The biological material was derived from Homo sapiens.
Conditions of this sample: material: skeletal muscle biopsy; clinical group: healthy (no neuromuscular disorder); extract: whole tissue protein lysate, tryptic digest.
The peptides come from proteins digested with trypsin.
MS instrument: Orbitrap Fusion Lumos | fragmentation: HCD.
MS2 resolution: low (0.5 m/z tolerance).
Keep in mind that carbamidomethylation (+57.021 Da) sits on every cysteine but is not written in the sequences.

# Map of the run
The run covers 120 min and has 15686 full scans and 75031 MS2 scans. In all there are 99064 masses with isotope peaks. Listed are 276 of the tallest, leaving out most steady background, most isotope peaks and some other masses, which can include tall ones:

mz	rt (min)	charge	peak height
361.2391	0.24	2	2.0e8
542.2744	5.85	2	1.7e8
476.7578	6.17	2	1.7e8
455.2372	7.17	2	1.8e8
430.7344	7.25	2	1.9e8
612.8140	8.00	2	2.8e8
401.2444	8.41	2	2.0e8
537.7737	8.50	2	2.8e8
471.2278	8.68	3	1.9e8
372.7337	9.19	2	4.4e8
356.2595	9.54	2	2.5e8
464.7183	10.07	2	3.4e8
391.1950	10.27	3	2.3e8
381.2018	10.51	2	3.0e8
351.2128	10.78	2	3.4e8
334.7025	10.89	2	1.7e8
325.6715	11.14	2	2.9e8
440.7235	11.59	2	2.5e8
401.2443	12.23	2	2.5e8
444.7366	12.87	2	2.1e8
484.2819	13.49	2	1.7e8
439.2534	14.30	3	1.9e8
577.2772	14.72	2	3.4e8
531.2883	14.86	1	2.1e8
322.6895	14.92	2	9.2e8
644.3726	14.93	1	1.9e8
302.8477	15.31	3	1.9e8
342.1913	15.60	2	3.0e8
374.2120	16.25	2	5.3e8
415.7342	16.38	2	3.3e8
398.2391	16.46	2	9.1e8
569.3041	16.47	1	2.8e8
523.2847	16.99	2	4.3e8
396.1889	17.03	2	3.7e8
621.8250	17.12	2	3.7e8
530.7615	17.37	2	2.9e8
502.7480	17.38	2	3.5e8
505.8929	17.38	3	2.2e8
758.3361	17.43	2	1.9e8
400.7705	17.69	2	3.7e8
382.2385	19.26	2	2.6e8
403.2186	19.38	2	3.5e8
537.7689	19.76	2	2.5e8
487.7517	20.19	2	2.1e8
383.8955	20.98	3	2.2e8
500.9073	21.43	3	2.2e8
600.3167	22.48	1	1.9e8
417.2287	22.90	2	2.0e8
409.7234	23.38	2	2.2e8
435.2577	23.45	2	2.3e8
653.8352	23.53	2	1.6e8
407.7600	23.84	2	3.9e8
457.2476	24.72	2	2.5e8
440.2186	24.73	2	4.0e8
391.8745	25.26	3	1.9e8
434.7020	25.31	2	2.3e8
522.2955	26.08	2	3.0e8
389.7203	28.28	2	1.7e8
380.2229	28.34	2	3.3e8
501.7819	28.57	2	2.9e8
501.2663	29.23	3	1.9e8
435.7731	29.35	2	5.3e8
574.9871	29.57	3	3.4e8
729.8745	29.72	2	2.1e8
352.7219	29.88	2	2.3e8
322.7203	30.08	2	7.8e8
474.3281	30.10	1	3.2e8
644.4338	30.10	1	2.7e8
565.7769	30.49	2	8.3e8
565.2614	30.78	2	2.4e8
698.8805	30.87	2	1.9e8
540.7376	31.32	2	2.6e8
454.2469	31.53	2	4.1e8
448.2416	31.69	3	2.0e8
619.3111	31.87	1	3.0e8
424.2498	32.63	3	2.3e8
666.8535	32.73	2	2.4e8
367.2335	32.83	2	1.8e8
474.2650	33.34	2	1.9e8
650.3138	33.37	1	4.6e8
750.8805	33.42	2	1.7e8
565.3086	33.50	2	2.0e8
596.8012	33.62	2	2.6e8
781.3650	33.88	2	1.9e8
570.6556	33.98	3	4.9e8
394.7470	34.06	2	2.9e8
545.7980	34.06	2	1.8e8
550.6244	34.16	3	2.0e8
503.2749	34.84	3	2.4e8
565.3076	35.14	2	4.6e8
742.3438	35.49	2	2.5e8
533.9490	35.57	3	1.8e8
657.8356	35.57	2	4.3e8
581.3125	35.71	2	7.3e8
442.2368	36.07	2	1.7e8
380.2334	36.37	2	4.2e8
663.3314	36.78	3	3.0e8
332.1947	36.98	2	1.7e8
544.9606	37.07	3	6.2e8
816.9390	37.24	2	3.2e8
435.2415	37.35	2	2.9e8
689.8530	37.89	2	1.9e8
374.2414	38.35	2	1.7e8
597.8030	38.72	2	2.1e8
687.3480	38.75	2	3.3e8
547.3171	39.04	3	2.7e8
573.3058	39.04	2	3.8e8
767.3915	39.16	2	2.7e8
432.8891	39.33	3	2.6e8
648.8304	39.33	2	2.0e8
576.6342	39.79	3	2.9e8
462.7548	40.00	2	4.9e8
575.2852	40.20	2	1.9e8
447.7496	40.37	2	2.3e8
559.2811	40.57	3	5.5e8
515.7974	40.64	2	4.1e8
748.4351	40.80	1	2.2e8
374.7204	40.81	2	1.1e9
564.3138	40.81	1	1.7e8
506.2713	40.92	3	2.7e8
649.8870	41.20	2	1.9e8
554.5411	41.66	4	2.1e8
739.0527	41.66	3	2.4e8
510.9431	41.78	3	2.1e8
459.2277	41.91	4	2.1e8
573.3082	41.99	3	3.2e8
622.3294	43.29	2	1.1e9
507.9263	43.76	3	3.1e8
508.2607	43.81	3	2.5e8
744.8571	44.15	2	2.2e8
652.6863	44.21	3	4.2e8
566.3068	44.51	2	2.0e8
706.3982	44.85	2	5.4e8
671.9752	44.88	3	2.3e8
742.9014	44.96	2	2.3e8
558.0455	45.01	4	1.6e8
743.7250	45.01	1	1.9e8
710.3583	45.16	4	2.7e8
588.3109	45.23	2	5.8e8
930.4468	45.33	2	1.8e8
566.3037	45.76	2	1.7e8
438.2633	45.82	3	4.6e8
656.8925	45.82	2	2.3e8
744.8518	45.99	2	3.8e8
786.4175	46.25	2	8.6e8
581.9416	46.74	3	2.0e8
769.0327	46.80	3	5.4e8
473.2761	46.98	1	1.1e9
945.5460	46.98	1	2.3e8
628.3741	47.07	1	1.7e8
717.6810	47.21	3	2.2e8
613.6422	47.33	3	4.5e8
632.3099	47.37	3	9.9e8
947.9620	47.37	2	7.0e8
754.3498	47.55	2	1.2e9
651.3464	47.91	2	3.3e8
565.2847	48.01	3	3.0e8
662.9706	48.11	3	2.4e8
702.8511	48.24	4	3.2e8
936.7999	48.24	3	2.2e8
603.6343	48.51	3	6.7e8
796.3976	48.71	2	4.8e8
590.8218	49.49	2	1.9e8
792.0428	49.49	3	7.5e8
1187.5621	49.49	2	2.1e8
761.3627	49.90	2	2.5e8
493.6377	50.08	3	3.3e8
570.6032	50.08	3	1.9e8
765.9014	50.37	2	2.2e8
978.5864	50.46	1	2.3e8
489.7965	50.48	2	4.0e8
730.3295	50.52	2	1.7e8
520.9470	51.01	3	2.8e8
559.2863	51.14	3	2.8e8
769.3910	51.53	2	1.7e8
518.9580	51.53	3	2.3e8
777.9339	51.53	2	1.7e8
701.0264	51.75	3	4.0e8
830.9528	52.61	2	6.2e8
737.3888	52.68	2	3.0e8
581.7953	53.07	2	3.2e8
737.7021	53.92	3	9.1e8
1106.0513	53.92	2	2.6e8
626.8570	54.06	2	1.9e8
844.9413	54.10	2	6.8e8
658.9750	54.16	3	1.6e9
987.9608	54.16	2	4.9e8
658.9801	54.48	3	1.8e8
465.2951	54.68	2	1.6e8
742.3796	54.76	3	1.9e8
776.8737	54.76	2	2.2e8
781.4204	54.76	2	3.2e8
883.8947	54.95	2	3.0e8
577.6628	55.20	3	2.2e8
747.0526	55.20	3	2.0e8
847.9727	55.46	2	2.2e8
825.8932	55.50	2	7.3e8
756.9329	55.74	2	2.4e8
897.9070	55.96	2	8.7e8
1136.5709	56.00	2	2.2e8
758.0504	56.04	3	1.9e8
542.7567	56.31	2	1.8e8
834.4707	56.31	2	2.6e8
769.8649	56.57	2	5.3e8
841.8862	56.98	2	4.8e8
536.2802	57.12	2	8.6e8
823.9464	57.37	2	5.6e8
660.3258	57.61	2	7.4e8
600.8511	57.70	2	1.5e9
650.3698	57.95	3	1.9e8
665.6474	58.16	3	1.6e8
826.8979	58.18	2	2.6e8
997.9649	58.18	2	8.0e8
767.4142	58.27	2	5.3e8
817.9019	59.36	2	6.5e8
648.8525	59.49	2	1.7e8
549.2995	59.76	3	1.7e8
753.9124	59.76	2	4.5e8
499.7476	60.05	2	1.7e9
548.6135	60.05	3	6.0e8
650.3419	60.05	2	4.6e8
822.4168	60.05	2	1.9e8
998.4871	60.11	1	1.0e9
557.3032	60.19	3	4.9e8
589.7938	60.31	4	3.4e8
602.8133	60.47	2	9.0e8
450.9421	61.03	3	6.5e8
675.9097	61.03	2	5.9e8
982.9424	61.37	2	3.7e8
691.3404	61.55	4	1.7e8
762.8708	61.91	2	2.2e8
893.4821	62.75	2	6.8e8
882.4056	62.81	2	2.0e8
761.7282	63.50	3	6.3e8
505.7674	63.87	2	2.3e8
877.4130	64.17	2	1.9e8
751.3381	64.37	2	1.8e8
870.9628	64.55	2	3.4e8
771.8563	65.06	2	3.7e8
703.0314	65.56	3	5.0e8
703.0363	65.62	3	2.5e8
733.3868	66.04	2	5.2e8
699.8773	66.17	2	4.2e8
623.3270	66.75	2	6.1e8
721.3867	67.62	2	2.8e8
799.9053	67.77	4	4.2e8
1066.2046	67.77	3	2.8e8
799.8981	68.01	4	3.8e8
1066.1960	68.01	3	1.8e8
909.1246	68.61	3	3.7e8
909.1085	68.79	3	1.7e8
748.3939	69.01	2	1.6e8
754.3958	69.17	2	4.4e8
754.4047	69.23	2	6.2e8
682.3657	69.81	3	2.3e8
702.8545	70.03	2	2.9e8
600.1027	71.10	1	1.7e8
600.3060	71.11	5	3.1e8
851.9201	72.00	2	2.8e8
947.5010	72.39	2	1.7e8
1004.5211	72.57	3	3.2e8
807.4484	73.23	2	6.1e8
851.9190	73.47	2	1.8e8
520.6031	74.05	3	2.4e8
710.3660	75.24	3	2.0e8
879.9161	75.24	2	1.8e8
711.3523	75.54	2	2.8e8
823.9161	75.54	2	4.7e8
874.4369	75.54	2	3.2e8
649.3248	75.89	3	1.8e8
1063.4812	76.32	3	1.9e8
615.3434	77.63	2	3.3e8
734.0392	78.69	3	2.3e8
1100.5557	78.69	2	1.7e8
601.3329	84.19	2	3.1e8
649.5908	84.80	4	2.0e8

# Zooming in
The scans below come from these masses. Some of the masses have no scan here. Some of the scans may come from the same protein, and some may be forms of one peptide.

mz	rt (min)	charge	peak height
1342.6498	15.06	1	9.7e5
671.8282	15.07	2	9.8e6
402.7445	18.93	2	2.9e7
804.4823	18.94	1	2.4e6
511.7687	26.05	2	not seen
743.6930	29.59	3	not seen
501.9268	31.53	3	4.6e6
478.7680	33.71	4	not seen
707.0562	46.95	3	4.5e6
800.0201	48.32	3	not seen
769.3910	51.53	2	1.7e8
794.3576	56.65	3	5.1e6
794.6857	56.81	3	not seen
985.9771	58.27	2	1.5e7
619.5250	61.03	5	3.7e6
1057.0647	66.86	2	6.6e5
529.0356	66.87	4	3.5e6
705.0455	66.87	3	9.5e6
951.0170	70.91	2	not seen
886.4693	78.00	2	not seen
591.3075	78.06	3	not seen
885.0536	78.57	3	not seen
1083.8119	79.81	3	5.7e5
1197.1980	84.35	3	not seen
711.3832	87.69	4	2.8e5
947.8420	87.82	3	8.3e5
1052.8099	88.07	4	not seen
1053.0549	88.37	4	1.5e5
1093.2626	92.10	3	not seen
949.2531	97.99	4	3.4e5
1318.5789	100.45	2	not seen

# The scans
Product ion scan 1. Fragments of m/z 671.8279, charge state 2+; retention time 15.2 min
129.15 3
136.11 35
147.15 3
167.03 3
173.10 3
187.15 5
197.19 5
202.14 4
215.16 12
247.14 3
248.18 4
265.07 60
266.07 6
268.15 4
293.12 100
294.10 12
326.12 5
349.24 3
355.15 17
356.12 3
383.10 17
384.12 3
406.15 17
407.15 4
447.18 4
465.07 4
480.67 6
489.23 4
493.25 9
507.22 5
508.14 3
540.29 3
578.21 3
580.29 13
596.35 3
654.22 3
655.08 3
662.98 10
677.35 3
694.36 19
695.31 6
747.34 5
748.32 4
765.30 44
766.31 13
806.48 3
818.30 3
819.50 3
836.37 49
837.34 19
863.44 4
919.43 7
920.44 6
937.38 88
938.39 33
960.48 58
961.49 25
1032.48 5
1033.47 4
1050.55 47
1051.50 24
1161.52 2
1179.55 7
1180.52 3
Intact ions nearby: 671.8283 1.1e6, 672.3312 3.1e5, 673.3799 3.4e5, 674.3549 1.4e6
Annotation: y1 at 147.15; y2 at 248.18; y3 at 349.24; y5 at 493.25; y6 at 580.29; y7 at 694.36; y8 at 765.30; y8 2+ at 383.10; y9 at 836.37; y10 at 937.38; y11 at 1050.55; b2 at 293.12; b4 at 507.22; b5 at 578.21; y1-H2O at 129.15; y7-NH3 at 677.35; y8-H2O at 747.34; y9-H2O at 818.30; y11-H2O at 1032.48; y12-H2O at 1161.52; b4-H2O at 489.23; a2 at 265.07; y4 or b3 at 406.15; parent-H2O 2+ at 662.98; y7 13C at 695.31; y8 13C at 766.31; y9 13C at 837.34; y10 13C at 938.39; y11 13C at 1051.50
Interpretation: YEITAANSSGTTK, 99%
Source protein: Titin (TTN, Q8WZ42)

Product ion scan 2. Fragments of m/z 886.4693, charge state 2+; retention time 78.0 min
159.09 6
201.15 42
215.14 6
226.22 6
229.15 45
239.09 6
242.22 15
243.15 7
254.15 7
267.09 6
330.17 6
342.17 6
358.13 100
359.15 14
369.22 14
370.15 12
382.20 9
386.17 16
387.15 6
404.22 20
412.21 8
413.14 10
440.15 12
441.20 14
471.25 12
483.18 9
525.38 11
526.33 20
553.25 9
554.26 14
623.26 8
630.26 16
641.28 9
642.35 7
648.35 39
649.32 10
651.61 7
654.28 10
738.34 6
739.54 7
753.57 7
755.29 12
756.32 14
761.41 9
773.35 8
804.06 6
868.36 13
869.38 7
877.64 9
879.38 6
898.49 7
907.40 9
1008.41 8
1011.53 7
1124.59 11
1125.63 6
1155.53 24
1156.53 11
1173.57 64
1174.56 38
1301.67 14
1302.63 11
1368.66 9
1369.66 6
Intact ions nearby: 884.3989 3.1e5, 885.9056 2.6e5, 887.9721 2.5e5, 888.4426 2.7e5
Annotation: y2 at 267.09; y3 at 404.22; y5 at 648.35; y6 at 761.41; y10 at 1173.57; y11 at 1301.67; y11 2+ at 651.61; b2 at 229.15; b3 at 358.13; b4 at 471.25; b9 at 1011.53; b10 at 1124.59; b12 at 1368.66; b13 2+ at 753.57; b14 2+ at 804.06; y3-H2O at 386.17; y5-H2O at 630.26; y10-H2O at 1155.53; a2 at 201.15; a3 at 330.17; parent-H2O 2+ at 877.64; b3 13C at 359.15; y5 13C at 649.32; b10 13C at 1125.63; y10-H2O 13C at 1156.53; y10 13C at 1174.56; y11 13C at 1302.63; b12 13C at 1369.66
Interpretation: DIEIKPSVELPFHTF, 99%
Source protein: Titin (TTN, Q8WZ42)

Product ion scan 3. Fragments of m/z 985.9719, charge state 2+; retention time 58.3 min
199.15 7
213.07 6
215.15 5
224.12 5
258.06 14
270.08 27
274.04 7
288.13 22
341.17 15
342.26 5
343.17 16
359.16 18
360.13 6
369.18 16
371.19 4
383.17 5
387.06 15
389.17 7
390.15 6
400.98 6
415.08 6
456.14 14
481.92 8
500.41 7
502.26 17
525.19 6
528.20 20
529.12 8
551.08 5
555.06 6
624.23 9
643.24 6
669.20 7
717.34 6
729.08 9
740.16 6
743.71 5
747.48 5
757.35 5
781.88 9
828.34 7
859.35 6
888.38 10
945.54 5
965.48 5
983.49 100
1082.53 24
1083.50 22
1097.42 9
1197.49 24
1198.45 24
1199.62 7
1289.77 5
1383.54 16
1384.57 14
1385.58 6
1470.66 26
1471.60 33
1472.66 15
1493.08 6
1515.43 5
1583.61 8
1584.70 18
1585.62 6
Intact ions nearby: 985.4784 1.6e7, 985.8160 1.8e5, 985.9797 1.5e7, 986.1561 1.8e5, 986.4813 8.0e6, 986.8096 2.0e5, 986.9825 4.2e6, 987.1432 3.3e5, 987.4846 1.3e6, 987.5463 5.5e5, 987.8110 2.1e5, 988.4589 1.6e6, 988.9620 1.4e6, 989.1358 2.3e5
Annotation: y3 at 343.17; y6 at 528.20; y7 at 643.24; y8 at 757.35; y10 at 983.49; y11 at 1082.53; y12 at 1197.49; y13 at 1383.54; y14 at 1470.66; y15 at 1583.61; b3 at 288.13; b4 at 387.06; b5 at 500.41; b8 at 888.38; y10-H2O at 965.48; b2-H2O at 199.15; b3-H2O at 270.08; b4-H2O at 369.18; a4 at 359.16; a14 at 1471.60; y6 13C at 529.12; y13 13C at 1384.57
Interpretation: ESAVLSWDVPENDGGAPVK as its M+1 isotope, 40%; or something else, 60%
Source protein: Titin (TTN, Q8WZ42), if the peptide is right

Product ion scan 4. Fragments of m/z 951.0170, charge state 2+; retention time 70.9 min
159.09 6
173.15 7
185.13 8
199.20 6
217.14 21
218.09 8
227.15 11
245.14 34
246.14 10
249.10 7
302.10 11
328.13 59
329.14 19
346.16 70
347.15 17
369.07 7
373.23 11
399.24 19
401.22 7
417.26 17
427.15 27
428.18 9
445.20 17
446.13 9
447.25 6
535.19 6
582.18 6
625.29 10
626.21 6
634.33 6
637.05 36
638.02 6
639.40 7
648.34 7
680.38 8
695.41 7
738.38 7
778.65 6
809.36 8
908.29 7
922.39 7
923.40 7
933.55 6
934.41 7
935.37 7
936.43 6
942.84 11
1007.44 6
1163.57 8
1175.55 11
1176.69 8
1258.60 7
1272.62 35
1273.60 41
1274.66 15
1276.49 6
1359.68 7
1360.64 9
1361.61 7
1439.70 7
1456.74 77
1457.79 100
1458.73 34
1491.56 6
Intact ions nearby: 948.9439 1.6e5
Annotation: y3 at 347.15; y5 at 535.19; y6 at 648.34; y11 at 1175.55; y12 at 1272.62; y12 2+ at 637.05; y13 at 1359.68; y13 2+ at 680.38; y14 at 1456.74; b2 at 245.14; b3 at 346.16; b4 at 445.20; b2-H2O at 227.15; b3-H2O at 328.13; b4-H2O at 427.15; a2 at 217.14; a4 at 417.26; parent-NH3 2+ at 942.84; b4-H2O 13C at 428.18; y11 13C at 1176.69
Interpretation: PFTVPSPPTSLEITSVTK, 99%
Source protein: Titin (TTN, Q8WZ42)

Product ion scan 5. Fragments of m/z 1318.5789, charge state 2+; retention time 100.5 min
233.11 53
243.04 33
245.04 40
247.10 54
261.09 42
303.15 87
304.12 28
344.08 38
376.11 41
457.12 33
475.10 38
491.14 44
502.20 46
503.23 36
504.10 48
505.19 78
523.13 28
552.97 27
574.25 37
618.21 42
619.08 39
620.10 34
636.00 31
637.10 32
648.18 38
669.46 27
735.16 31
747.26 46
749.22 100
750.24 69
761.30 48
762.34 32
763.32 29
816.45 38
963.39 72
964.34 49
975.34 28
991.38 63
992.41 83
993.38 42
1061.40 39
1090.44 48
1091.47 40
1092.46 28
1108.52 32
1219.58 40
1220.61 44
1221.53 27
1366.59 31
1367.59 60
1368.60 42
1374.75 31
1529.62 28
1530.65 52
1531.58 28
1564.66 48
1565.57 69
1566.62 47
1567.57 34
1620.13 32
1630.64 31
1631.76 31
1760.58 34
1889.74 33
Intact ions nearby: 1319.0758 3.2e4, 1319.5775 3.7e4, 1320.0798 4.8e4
Annotation: y2 at 303.15; y5 at 648.18; y6 at 761.30; y8 at 991.38; y9 at 1090.44; y10 at 1219.58; y11 at 1366.59; y12 at 1529.62; y13 at 1630.64; y18 2+ at 1108.52; b5 at 636.00; b6 at 749.22; b4-H2O at 504.10; b5-H2O at 618.21; y9 13C at 1091.47; y13 13C at 1631.76
Interpretation: CN[-17.0265]YTNIQETYFEVTELTEDQR, 60%; or CNYTN[-17.0265]IQETYFEVTELTEDQR, 10%; or something else, 30%
These differ only in where the modification sits.
Source protein: Titin (TTN, Q8WZ42), if the peptide is right

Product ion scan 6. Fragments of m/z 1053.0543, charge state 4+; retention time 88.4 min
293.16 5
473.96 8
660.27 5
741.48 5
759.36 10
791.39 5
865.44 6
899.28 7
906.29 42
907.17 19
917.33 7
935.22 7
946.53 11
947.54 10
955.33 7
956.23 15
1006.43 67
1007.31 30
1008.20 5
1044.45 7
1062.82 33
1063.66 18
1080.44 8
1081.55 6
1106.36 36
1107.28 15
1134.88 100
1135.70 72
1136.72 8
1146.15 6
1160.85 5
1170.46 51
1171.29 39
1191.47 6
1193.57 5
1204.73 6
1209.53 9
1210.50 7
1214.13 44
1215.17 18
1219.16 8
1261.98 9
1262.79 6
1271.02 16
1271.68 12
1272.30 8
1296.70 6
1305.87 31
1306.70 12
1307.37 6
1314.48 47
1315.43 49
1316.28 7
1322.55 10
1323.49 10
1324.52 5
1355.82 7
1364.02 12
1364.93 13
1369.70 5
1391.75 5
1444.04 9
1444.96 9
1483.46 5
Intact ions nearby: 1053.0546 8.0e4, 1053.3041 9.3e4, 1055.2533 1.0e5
Annotation: y9 at 946.53; y9 2+ at 473.96; y17 2+ at 906.29; y19 2+ at 1006.43; y20 2+ at 1062.82; y21 2+ at 1106.36; y22 2+ at 1134.88; y23 2+ at 1170.46; y24 2+ at 1214.13; y25 2+ at 1271.02; y26 2+ at 1314.48; y27 2+ at 1364.02; y28 2+ at 1444.04; b6 at 660.27; b7 at 759.36; b9 at 917.33; b10 at 1080.44; b11 at 1209.53; b12 at 1322.55; b14 2+ at 791.39; y13-NH3 at 1369.70; y24-H2O 2+ at 1204.73; y25-H2O 2+ at 1261.98; b11-H2O at 1191.47; b10 13C at 1081.55; b11 13C at 1210.50; b12 13C at 1323.49
Interpretation: EASKEDVGTYELCVSNSAGSITVPITIIVLDRPGPPGPIR as its M+1 isotope, 35%; or something else, 65%
Source protein: Titin (TTN, Q8WZ42), if the peptide is right

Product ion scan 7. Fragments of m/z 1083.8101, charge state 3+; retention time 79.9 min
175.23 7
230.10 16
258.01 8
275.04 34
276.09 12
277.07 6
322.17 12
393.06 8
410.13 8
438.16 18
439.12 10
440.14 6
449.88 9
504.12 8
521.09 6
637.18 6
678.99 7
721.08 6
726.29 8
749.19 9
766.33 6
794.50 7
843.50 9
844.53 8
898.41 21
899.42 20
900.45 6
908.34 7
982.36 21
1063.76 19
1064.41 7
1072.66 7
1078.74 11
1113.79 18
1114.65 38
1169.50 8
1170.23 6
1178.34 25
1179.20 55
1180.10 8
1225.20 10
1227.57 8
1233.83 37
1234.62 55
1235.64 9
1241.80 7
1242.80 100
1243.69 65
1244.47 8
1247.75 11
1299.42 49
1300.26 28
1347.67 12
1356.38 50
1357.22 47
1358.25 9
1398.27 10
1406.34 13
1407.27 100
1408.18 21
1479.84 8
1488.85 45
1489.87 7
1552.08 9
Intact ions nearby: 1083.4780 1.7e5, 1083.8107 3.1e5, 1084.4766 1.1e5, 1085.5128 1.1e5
Annotation: y1 at 175.23; y2 at 322.17; y12 2+ at 794.50; y14 2+ at 908.34; y15 2+ at 982.36; y16 2+ at 1063.76; y17 2+ at 1113.79; y18 2+ at 1178.34; y19 2+ at 1242.80; y20 2+ at 1299.42; y21 2+ at 1356.38; b2 at 275.04; b3 at 438.16; b6 at 766.33; y9-NH3 at 1227.57; y18-H2O 2+ at 1169.50; b2-NH3 at 258.01; b4-H2O at 521.09; b6-NH3 at 749.19; a3 at 410.13
Interpretation: CNYTNIQETYFEVTELTEDQ[+0.9840]RYEFR, 85%; or something else, 15%
Source protein: Titin (TTN, Q8WZ42)

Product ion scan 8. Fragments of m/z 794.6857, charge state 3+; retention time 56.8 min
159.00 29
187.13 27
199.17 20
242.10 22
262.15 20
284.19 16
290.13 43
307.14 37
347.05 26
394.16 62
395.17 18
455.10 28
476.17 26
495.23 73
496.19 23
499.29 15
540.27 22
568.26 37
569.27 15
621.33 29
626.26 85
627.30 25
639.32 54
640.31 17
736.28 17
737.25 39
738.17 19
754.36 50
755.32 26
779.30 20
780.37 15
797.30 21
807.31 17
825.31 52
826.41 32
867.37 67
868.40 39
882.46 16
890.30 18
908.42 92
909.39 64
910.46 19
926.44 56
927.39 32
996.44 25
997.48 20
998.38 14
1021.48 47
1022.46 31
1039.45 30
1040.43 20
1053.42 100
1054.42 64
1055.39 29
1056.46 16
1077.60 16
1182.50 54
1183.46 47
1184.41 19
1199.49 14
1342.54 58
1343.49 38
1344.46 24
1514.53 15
Annotation: y2 at 307.14; y3 at 394.16; y4 at 495.23; y5 at 626.26; y6 at 755.32; y7 at 868.40; y8 2+ at 499.29; y9 at 1054.42; y13 2+ at 779.30; b4 at 455.10; b5 at 568.26; b6 at 639.32; b7 at 825.31; b8 at 926.44; b9 at 1039.45; b10 at 1199.49; b13 at 1514.53; y6-H2O at 737.25; b6-H2O at 621.33; b7-H2O at 807.31; b9-H2O at 1021.48; a3 at 290.13; a5 at 540.27; immonium W at 159.00; y3 13C at 395.17; y4 13C at 496.19; b5 13C at 569.27; y5 13C at 627.30; b6 13C at 640.31; y6-H2O 13C at 738.17; b7 13C at 826.41; b8 13C at 927.39; b9-H2O 13C at 1022.46; b9 13C at 1040.43; y9 13C at 1055.39
Interpretation: ETSHLAWTICEGELQ[+0.9840]MTSCK, 55%; or ETSHLAWTICEGELQMTSCK as its M+1 isotope, 15%; or something else, 30%
Either deamidation, or the instrument picked a heavier isotope.
Source protein: Titin (TTN, Q8WZ42), if the peptide is right

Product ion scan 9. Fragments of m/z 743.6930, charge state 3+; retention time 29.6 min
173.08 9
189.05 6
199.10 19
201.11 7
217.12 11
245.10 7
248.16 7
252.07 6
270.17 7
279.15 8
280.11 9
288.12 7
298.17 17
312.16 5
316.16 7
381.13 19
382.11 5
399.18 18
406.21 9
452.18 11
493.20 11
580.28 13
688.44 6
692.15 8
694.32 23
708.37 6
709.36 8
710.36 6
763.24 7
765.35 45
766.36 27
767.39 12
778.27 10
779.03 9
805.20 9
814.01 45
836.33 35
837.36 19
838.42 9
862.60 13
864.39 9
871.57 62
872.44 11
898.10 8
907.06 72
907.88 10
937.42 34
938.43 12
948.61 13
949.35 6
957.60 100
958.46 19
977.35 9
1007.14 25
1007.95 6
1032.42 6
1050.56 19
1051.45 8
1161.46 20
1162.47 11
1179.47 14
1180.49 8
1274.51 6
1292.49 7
Compared with scan 1, this peptide measures about 886.42 Da heavier. Shared peaks include scan 1's y2, y5, y6, y7, y8, y9 and y10.
Annotation: y2 at 248.16; y4 at 406.21; y5 at 493.20; y6 at 580.28; y7 at 694.32; y8 at 765.35; y9 at 836.33; y10 at 937.42; y15 2+ at 778.27; y16 2+ at 814.01; y17 2+ at 871.57; y18 2+ at 907.06; y19 2+ at 957.60; y20 2+ at 1007.14; b2 at 217.12; b3 at 316.16; b12 at 1292.49; y17-H2O 2+ at 862.60; y18-H2O 2+ at 898.10; y19-H2O 2+ at 948.61; b2-H2O at 199.10; b3-H2O at 298.17; b4-H2O at 399.18; b12-H2O at 1274.51; b13-H2O 2+ at 688.44; a2 at 189.05; a3 at 288.12; b11 or y12 at 1179.47; y8 13C at 766.36; y9 13C at 837.36; y10 13C at 938.43
Interpretation: ESVTADAGRYEITAANSSGTTK, 99%
Source protein: Titin (TTN, Q8WZ42)

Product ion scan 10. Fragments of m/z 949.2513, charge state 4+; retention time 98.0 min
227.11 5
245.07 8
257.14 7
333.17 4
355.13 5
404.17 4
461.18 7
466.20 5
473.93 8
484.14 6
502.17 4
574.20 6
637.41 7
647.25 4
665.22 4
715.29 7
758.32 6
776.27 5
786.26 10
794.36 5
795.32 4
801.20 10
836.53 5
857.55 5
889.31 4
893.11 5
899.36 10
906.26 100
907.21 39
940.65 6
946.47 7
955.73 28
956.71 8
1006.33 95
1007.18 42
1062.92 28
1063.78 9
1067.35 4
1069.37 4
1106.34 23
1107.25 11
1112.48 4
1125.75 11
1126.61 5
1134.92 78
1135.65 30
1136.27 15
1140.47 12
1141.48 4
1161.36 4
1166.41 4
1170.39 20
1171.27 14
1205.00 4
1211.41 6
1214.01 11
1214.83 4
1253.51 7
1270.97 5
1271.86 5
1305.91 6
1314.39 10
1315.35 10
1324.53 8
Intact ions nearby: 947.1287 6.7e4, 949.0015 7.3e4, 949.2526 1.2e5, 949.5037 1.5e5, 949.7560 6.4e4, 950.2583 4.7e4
Annotation: y9 at 946.47; y9 2+ at 473.93; y15 2+ at 801.20; y16 2+ at 857.55; y17 2+ at 906.26; y18 2+ at 955.73; y19 2+ at 1006.33; y20 2+ at 1062.92; y21 2+ at 1106.34; y22 2+ at 1134.92; y23 2+ at 1170.39; y24 2+ at 1214.01; y25 2+ at 1270.97; y26 2+ at 1314.39; b2 at 245.07; b5 at 502.17; b6 at 665.22; b7 at 794.36; b9 at 1067.35; b10 at 1166.41; b11 at 1253.51; b2-H2O at 227.11; b5-H2O at 484.14; b6-H2O at 647.25; b7-H2O at 776.27; b8-H2O at 889.31; y22-H2O 2+ or y32-H2O 3+ at 1125.75
Interpretation: EDVGTYELCVSNSAGSITVPITIIVLDRPGPPGPIR as its M+1 isotope, 65%; or EDVGTYELCVSN[+0.9840]SAGSITVPITIIVLDRPGPPGPIR, 25%
Source protein: Titin (TTN, Q8WZ42)

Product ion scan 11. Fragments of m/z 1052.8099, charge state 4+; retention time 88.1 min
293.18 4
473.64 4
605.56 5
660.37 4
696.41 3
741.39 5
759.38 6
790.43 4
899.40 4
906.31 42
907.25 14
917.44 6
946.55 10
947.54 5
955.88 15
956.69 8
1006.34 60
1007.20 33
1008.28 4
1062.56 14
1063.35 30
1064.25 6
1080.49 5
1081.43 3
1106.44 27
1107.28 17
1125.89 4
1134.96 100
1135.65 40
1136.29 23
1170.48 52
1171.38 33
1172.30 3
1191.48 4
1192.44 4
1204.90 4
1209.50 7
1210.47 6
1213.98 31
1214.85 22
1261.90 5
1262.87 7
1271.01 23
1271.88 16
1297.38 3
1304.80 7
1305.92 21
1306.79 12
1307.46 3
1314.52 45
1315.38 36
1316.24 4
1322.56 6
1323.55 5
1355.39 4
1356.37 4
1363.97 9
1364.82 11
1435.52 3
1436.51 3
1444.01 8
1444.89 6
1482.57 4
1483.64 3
Annotation: y8 at 790.43; y9 at 946.55; y17 2+ at 906.31; y18 2+ at 955.88; y19 2+ at 1006.34; y21 2+ at 1106.44; y22 2+ at 1134.96; y23 2+ at 1170.48; y24 2+ at 1213.98; y25 2+ at 1271.01; y26 2+ at 1314.52; y27 2+ at 1363.97; y28 2+ at 1444.01; b6 at 660.37; b7 at 759.38; b9 at 917.44; b10 at 1080.49; b11 at 1209.50; b12 at 1322.56; b13 at 1482.57; b7-H2O at 741.39; b9-H2O at 899.40; b11-H2O at 1191.48; y20 2+ or b10-H2O at 1062.56; y9 13C at 947.54; b10 13C at 1081.43; b11 13C at 1210.47; b12 13C at 1323.55; b13 13C at 1483.64
Interpretation: EASKEDVGTYELCVSNSAGSITVPITIIVLDRPGPPGPIR, 90%
Source protein: Titin (TTN, Q8WZ42)

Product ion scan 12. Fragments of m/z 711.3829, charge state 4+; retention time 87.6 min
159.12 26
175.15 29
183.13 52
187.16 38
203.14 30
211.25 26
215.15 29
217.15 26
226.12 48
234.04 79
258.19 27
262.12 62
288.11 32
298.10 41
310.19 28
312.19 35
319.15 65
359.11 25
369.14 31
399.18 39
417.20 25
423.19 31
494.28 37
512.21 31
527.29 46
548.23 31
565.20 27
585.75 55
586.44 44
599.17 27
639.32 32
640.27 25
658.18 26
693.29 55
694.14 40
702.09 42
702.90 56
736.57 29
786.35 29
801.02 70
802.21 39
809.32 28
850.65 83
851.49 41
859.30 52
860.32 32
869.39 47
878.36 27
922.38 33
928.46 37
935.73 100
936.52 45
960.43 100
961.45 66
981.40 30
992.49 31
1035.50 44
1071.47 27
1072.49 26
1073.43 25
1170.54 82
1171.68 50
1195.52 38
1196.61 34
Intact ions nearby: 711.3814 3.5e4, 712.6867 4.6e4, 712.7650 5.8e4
Annotation: y2 at 310.19; y5 at 639.32; y7 at 859.30; y8 at 960.43; y10 at 1170.54; b2 at 203.14; b4 at 417.20; b15 2+ at 801.02; b19 2+ at 992.49; a2 at 175.15; a3 at 288.11; y15 2+ or y22 3+ at 809.32; immonium W at 159.12; y7 13C at 860.32; y8 13C at 961.45; y10 13C at 1171.68
Interpretation: TTITIAWVKPLFDGGAPITGYTVEYK as its M+1 isotope, 90%
Source protein: Titin (TTN, Q8WZ42)

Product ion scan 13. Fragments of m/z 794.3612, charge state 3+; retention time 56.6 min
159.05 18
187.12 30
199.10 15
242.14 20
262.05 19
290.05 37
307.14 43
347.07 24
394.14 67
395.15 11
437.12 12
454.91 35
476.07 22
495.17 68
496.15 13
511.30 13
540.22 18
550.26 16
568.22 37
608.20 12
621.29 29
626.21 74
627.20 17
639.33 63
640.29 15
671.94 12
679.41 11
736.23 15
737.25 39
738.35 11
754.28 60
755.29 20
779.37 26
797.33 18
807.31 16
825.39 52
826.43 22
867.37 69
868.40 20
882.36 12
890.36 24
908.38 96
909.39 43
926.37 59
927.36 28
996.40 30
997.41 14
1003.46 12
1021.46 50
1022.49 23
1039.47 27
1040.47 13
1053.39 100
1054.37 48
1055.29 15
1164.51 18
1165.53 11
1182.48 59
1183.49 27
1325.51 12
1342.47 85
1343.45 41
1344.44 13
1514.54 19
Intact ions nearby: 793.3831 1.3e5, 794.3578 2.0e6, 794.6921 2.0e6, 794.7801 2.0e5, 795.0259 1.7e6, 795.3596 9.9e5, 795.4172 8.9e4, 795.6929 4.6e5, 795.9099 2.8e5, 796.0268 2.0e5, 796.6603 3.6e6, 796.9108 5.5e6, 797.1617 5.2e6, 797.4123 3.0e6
Annotation: y2 at 307.14; y3 at 394.14; y4 at 495.17; y5 at 626.21; y6 at 754.28; y7 at 867.37; y8 at 996.40; y9 at 1053.39; y10 at 1182.48; y11 at 1342.47; y11 2+ at 671.94; b5 at 568.22; b6 at 639.33; b7 at 825.39; b8 at 926.37; b9 at 1039.47; b13 at 1514.54; y5-H2O at 608.20; y6-H2O at 736.23; y6-NH3 at 737.25; y11-NH3 at 1325.51; b4-H2O at 437.12; b5-H2O at 550.26; b6-H2O at 621.29; b7-H2O at 807.31; b8-H2O at 908.38; b9-H2O at 1021.46; a3 at 290.05; a5 at 540.22; a7 at 797.33; immonium W at 159.05; y3 13C at 395.15; y4 13C at 496.15; y5 13C at 627.20; b6 13C at 640.29; y6-NH3 13C at 738.35; y6 13C at 755.29; b7 13C at 826.43; y7 13C at 868.40; b8-H2O 13C at 909.39; b8 13C at 927.36; y8 13C at 997.41; b9-H2O 13C at 1022.49; b9 13C at 1040.47; y9 13C at 1054.37; y10 13C at 1183.49; y11 13C at 1343.45
Interpretation: ETSHLAWTICEGELQMTSCK, 99%
Source protein: Titin (TTN, Q8WZ42)

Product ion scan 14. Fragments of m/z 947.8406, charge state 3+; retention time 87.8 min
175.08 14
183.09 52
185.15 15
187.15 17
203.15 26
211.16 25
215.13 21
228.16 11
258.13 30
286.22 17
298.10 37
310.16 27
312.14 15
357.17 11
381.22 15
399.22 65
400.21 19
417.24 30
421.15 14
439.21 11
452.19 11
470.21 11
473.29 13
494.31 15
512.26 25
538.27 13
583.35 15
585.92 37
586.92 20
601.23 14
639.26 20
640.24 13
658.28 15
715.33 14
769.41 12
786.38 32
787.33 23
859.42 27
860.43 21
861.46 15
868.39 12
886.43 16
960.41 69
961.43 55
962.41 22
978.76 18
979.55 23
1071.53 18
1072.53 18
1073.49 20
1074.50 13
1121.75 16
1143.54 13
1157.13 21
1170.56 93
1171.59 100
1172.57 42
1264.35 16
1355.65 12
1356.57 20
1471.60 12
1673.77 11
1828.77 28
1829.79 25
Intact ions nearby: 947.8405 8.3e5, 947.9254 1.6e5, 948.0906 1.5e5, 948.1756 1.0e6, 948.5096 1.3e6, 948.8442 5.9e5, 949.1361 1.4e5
Annotation: y2 at 310.16; y3 at 439.21; y4 at 538.27; y5 at 639.26; y7 at 859.42; y8 at 960.41; y9 at 1073.49; y10 at 1170.56; y10 2+ at 585.92; y13 at 1355.65; y18 2+ at 978.76; b2 at 203.15; b4 at 417.24; b6 at 601.23; b8 at 886.43; y3-H2O at 421.15; b2-H2O at 185.15; b3-H2O at 298.10; b4-H2O at 399.22; b5-H2O at 512.26; b6-H2O at 583.35; b7-H2O at 769.41; b8-H2O at 868.39; a2 at 175.08; b4-H2O 13C at 400.21; y9 13C at 1074.50
Interpretation: TTITIAWVKPLFDGGAPITGYTVEYK, 99%
Source protein: Titin (TTN, Q8WZ42)

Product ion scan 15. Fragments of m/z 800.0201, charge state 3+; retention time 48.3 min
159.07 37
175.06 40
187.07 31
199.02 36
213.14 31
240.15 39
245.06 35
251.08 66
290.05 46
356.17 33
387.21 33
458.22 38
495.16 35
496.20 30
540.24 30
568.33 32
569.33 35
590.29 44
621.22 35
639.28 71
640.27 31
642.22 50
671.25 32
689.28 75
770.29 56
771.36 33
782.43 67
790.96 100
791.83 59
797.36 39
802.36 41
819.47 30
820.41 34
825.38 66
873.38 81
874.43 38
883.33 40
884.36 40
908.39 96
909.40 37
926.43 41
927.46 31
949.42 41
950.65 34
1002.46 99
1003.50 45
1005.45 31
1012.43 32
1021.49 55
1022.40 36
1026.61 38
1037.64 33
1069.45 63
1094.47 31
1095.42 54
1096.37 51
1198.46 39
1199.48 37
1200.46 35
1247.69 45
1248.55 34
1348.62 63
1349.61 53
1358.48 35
Annotation: y4 at 495.16; y5 at 642.22; y6 at 770.29; y7 at 883.33; y8 at 1012.43; y9 at 1069.45; y10 at 1198.46; y11 at 1358.48; b5 at 568.33; b6 at 639.28; b7 at 825.38; b8 at 926.43; b17 2+ at 1002.46; b9-H2O at 1021.49; a3 or y2-NH3 at 290.05; immonium W at 159.07; b6 13C at 640.27; y6 13C at 771.36; b8 13C at 927.46; b9-H2O 13C at 1022.40
Interpretation: ETSHLAWTICEGELQM[+15.9949]TSCK as its M+1 isotope, 99%
Source protein: Titin (TTN, Q8WZ42)

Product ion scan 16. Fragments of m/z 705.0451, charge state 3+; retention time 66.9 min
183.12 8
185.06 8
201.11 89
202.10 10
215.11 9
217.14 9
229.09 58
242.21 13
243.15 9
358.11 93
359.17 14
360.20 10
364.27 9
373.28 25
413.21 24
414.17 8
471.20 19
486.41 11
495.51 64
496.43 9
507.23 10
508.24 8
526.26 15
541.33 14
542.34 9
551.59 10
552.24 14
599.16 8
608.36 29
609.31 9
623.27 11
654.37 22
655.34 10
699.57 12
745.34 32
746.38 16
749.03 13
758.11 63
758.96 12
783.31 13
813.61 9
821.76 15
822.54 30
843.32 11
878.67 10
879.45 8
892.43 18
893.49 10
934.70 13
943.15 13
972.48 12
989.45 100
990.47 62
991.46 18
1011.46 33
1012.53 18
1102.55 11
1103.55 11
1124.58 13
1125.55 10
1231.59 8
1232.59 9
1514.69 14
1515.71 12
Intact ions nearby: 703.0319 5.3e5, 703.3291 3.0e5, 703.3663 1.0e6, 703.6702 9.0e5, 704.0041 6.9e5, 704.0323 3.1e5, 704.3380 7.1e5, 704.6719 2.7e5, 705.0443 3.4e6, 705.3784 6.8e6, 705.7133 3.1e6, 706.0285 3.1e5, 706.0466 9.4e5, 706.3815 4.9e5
Compared with scan 2, this peptide measures about 341.19 Da heavier. Recurring here: scan 2's b2, b3, b4, b9 and b10. Moved by the same mass: that scan's y2 to 608.36 (y5 here), y3 to 745.34 (y6 here), y5 to 989.45 (y8 here), y6 to 1102.55 (y9 here), y10 to 1514.69 (y13 here).
Annotation: y3 at 360.20; y4 at 507.23; y5 at 608.36; y6 at 745.34; y6 2+ at 373.28; y7 at 892.43; y8 at 989.45; y8 2+ at 495.51; y9 at 1102.55; y9 2+ at 552.24; y10 at 1231.59; y13 at 1514.69; y13 2+ at 758.11; y14 2+ at 821.76; y15 2+ at 878.67; y16 2+ at 943.15; b2 at 229.09; b3 at 358.11; b4 at 471.20; b5 at 599.16; b7 at 783.31; b9 at 1011.46; b10 at 1124.58; y8-NH3 at 972.48; y13-H2O 2+ at 749.03; a2 at 201.11; b16 2+ or y16-NH3 2+ at 934.70; b3 13C at 359.17; y5 13C at 609.31; y6 13C at 746.38; y7 13C at 893.49; y8 13C at 990.47; b9 13C at 1012.53; b10 13C at 1125.55; y13 13C at 1515.71
Interpretation: DIEIKPSVELPFHTFNVK, 90%
Source protein: Titin (TTN, Q8WZ42)

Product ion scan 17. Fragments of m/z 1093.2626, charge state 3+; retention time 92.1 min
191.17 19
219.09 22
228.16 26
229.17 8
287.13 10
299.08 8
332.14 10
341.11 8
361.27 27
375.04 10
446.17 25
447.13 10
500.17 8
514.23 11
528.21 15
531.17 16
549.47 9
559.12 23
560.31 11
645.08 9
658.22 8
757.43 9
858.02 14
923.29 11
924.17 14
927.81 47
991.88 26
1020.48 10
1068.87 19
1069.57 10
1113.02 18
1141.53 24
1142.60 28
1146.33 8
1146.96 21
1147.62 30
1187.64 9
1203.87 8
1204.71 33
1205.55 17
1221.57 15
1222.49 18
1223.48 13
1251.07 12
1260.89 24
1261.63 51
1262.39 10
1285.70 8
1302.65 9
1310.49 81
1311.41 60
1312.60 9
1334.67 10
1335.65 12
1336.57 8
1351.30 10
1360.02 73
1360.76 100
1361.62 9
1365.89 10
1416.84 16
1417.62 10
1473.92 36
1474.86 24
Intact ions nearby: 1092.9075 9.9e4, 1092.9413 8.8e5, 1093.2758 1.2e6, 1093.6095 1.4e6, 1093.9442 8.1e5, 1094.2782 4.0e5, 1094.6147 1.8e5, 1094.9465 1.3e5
Annotation: no assignments
Interpretation: no peptide assigned

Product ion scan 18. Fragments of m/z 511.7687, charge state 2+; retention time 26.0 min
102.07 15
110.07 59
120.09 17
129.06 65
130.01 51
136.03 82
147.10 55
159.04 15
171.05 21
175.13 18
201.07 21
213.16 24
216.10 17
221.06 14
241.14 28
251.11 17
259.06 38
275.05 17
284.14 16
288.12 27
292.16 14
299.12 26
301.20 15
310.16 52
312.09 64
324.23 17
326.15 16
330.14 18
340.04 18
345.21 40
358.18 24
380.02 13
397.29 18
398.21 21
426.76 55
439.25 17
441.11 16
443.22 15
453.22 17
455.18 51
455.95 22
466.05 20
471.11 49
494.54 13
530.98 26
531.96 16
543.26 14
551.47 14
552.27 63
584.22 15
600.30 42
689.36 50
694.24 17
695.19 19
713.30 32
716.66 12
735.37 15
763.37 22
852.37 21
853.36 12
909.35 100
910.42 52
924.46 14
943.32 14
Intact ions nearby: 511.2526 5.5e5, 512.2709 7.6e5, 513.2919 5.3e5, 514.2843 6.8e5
Annotation: y1 at 147.10; y2 at 310.16; y3 at 439.25; y4 at 552.27; y5 at 689.36; y5 2+ at 345.21; y6 at 852.37; y6 2+ at 426.76; y7 at 909.35; y7 2+ at 455.18; b2 at 171.05; b4 at 471.11; b5 at 584.22; b6 at 713.30; y1-H2O at 129.06; y2-H2O at 292.16; b4-H2O at 453.22; a4 at 443.22; immonium H at 110.07; immonium Y at 136.03; y6 13C at 853.36; y7 13C at 910.42
Interpretation: IGYHLEYK, 99%
Source protein: Titin (TTN, Q8WZ42)

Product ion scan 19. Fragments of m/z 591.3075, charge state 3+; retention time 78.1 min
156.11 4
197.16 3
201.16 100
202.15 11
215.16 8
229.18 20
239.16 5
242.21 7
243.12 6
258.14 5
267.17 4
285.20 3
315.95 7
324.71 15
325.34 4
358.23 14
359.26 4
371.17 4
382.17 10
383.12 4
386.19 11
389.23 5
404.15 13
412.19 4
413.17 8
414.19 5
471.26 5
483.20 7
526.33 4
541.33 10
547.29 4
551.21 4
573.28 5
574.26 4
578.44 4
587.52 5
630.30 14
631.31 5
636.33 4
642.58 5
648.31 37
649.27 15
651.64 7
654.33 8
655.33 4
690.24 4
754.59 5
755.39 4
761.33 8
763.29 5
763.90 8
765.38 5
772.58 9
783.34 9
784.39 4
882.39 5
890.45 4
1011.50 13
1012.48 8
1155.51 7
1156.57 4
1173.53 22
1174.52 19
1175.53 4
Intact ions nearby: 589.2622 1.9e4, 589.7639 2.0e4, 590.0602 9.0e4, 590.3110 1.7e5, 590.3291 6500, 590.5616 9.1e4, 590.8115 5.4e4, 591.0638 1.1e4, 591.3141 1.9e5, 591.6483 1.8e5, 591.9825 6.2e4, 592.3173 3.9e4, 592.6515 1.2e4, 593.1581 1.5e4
The same neutral mass as scan 2, in a different charge state and at about the same time. Shared peaks include that scan's b3, b4, b9, y2, y3, y5, y6 and y10.
Annotation: y2 at 267.17; y3 at 404.15; y4 at 551.21; y5 at 648.31; y5 2+ at 324.71; y6 at 761.33; y7 at 890.45; y10 at 1173.53; y10 2+ at 587.52; y13 2+ at 772.58; b2 at 229.18; b3 at 358.23; b4 at 471.26; b7 at 783.34; b8 at 882.39; b9 at 1011.50; y3-H2O at 386.19; y5-H2O at 630.30; y10-H2O at 1155.51; b7-H2O at 765.38; a2 at 201.16; y13-NH3 2+ or y13-H2O 2+ at 763.90; b3 13C at 359.26; y5-H2O 13C at 631.31; y5 13C at 649.27; b7 13C at 784.39; b9 13C at 1012.48; y10-H2O 13C at 1156.57; y10 13C at 1174.52
Interpretation: DIEIKPSVELPFHTF, 90%
Source protein: Titin (TTN, Q8WZ42)

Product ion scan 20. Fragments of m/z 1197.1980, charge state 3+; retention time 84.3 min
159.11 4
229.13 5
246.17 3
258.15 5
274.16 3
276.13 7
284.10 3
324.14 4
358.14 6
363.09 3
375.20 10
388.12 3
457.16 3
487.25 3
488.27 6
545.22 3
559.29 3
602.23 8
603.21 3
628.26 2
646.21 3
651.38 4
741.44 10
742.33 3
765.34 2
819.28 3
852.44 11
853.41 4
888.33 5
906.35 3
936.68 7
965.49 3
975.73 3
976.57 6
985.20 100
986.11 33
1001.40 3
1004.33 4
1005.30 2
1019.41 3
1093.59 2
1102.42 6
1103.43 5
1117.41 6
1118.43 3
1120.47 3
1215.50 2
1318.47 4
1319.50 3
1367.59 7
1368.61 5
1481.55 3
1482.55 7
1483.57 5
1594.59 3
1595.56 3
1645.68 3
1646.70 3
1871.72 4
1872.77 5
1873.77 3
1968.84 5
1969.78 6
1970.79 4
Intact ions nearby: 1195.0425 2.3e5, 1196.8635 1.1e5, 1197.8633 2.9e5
Annotation: y2 at 276.13; y3 at 375.20; y4 at 488.27; y5 at 651.38; y6 at 765.34; y7 at 852.44; y8 at 965.49; y9 at 1093.59; y12 at 1367.59; y13 at 1482.55; y14 at 1645.68; y16 at 1871.72; y17 at 1968.84; y17 2+ at 985.20; b2 at 229.13; b4 at 457.16; b7 at 819.28; b8 at 906.35; b9 at 1019.41; b10 at 1120.47; y2-H2O at 258.15; b8-H2O at 888.33; b9-H2O at 1001.40; b10-H2O at 1102.42; b11-H2O at 1215.50; immonium W at 159.11; y7 13C at 853.41; b10-H2O 13C at 1103.43; y12 13C at 1368.61; y13 13C at 1483.57; y14 13C at 1646.70; y16 13C at 1872.77; y17 13C at 1969.78
Interpretation: IDEVSCDSITISWN[+0.9840]PPEYDGGCQISNYIVEK, 40%; or IDEVSCDSITISWNPPEYDGGCQISNYIVEK as its M+1 isotope, 25%; or IDEVSCDSITISWNPPEYDGGCQ[+0.9840]ISNYIVEK, 25%; or something else, 10%
Source protein: Titin (TTN, Q8WZ42)

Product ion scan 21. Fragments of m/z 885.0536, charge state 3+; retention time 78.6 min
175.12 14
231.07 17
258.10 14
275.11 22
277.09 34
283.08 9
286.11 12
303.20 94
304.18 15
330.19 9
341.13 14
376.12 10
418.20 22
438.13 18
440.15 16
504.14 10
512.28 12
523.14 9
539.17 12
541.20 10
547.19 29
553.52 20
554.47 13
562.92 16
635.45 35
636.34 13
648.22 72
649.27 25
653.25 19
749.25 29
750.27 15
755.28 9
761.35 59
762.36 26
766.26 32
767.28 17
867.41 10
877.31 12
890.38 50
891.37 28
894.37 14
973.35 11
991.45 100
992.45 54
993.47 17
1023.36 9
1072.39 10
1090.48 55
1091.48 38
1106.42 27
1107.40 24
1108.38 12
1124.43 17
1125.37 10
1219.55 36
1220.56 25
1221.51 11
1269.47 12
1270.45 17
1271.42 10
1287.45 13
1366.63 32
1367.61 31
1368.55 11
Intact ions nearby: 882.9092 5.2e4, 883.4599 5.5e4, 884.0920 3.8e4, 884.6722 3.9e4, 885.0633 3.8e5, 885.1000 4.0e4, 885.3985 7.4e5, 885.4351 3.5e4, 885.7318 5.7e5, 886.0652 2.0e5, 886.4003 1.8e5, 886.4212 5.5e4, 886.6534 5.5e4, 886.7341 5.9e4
Relative to scan 7, this peptide measures about 596.27 Da lighter. Recurring here: that scan's b2, b3, b6 and y1.
Annotation: y1 at 175.12; y2 at 303.20; y3 at 418.20; y4 at 547.19; y5 at 648.22; y6 at 761.35; y7 at 890.38; y8 at 991.45; y9 at 1090.48; y10 at 1219.55; y11 at 1366.63; b2 at 275.11; b3 at 438.13; b4 at 539.17; b5 at 653.25; b6 at 766.26; b7 at 894.37; b8 at 1023.36; b9 at 1124.43; b10 at 1287.45; y2-NH3 at 286.11; b2-NH3 at 258.10; b6-NH3 at 749.25; b7-NH3 at 877.31; b9-H2O at 1106.42; b10-H2O at 1269.47; b10-NH3 at 1270.45; b10-H2O 2+ at 635.45; y5 13C at 649.27; b6-NH3 13C at 750.27; y6 13C at 762.36; b6 13C at 767.28; y7 13C at 891.37; y8 13C at 992.45; y9 13C at 1091.48; b9 13C at 1125.37; y10 13C at 1220.56; b10-NH3 13C at 1271.42; y11 13C at 1367.61
Interpretation: CNYTNIQETYFEVTELTEDQR, 90%
Source protein: Titin (TTN, Q8WZ42)

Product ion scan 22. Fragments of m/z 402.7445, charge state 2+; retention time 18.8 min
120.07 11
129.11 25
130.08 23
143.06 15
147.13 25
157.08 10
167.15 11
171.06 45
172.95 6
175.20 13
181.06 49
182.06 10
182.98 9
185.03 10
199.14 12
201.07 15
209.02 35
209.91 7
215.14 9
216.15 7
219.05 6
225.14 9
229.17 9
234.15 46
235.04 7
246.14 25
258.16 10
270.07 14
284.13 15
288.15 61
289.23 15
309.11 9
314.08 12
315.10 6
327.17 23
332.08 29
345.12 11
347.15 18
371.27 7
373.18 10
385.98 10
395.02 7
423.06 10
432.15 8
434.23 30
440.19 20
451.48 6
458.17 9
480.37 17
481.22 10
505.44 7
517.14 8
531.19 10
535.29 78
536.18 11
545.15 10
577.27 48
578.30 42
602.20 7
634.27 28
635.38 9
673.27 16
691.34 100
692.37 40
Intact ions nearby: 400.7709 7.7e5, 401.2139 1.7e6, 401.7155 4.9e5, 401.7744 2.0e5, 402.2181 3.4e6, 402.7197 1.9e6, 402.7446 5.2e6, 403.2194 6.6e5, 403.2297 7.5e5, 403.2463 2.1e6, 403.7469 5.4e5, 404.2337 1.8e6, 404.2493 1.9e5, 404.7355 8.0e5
Annotation: y1 at 147.13; y2 at 234.15; y3 at 347.15; y4 at 434.23; y5 at 535.29; y6 at 634.27; y7 at 691.34; b2 at 171.06; b3 at 270.07; b4 at 371.27; b5 at 458.17; y1-H2O at 129.11; b5-H2O at 440.19; a2 at 143.06; y5 13C at 536.18; y6 13C at 635.38; y7 13C at 692.37
Interpretation: LGVTSISK, 99%
Source protein: Titin (TTN, Q8WZ42)

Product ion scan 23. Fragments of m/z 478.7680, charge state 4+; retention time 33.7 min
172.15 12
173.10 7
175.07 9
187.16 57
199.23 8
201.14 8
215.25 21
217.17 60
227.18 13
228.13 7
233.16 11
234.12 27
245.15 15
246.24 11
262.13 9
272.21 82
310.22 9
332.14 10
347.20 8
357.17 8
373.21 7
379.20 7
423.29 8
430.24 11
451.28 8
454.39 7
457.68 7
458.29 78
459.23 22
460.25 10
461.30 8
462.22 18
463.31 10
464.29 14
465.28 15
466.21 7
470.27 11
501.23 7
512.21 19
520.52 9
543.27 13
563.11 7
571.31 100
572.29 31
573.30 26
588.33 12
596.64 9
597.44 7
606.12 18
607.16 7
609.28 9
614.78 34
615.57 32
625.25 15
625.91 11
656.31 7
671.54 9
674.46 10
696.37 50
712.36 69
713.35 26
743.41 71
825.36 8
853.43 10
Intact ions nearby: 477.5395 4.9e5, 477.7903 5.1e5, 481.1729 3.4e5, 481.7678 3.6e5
Annotation: y3 at 347.20; y6 at 674.46; y11 2+ at 614.78; y12 2+ at 671.54; b4 at 458.29; y8-H2O 2+ at 454.39; a4 at 430.24; b5 or y10 2+ at 571.31; b4 13C at 459.23
Interpretation: ARTEIISTDNHTLLTVK, 99%
Source protein: Titin (TTN, Q8WZ42)

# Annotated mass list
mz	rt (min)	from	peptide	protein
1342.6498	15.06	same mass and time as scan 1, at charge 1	YEITAANSSGTTK	TTN
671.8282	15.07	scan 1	YEITAANSSGTTK	TTN
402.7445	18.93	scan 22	LGVTSISK	TTN
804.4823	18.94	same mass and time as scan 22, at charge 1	LGVTSISK	TTN
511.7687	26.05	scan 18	IGYHLEYK	TTN
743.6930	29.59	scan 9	ESVTADAGRYEITAANSSGTTK	TTN
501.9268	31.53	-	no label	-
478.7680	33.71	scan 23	ARTEIISTDNHTLLTVK	TTN
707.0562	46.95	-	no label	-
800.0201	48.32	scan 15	ETSHLAWTICEGELQM[+15.9949]TSCK as its M+1 isotope	TTN
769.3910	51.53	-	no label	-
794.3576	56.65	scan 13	ETSHLAWTICEGELQMTSCK	TTN
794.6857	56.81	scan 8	ETSHLAWTICEGELQ[+0.9840]MTSCK (uncertain)	TTN, if the peptide is right
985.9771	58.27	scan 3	ESAVLSWDVPENDGGAPVK as its M+1 isotope (only a guess)	TTN, if the peptide is right
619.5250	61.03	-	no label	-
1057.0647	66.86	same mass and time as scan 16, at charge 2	DIEIKPSVELPFHTFNVK	TTN
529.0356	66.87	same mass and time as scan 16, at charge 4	DIEIKPSVELPFHTFNVK	TTN
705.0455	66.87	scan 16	DIEIKPSVELPFHTFNVK	TTN
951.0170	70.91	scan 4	PFTVPSPPTSLEITSVTK	TTN
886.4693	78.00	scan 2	DIEIKPSVELPFHTF	TTN
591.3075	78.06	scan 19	DIEIKPSVELPFHTF	TTN
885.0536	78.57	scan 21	CNYTNIQETYFEVTELTEDQR	TTN
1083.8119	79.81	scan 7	CNYTNIQETYFEVTELTEDQ[+0.9840]RYEFR	TTN
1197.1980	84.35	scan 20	IDEVSCDSITISWN[+0.9840]PPEYDGGCQISNYIVEK (modification uncertain)	TTN
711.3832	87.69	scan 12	TTITIAWVKPLFDGGAPITGYTVEYK as its M+1 isotope	TTN
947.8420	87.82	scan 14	TTITIAWVKPLFDGGAPITGYTVEYK	TTN
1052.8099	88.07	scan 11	EASKEDVGTYELCVSNSAGSITVPITIIVLDRPGPPGPIR	TTN
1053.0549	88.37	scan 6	EASKEDVGTYELCVSNSAGSITVPITIIVLDRPGPPGPIR as its M+1 isotope (only a guess)	TTN, if the peptide is right
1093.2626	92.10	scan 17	no label	-
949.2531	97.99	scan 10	EDVGTYELCVSNSAGSITVPITIIVLDRPGPPGPIR as its M+1 isotope (modification uncertain)	TTN
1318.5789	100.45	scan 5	CN[-17.0265]YTNIQETYFEVTELTEDQR (uncertain)	TTN, if the peptide is right

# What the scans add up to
- Scans 1, 2, 4, 7, 9, 10, 11, 12, 13, 14, 15, 16, 18, 19, 20, 21, 22 and 23: 15 peptides of Titin (TTN, Q8WZ42). These scans cover residues 26317-26334, 26383-26453, 26546-26553, 26661-26685, 26761-26777, 26851-26870, 26906-26923, 27025-27050, 27308-27315 and 27465-27486 of its 34350 residues. Scans 3, 5, 6 and 8 may belong here too.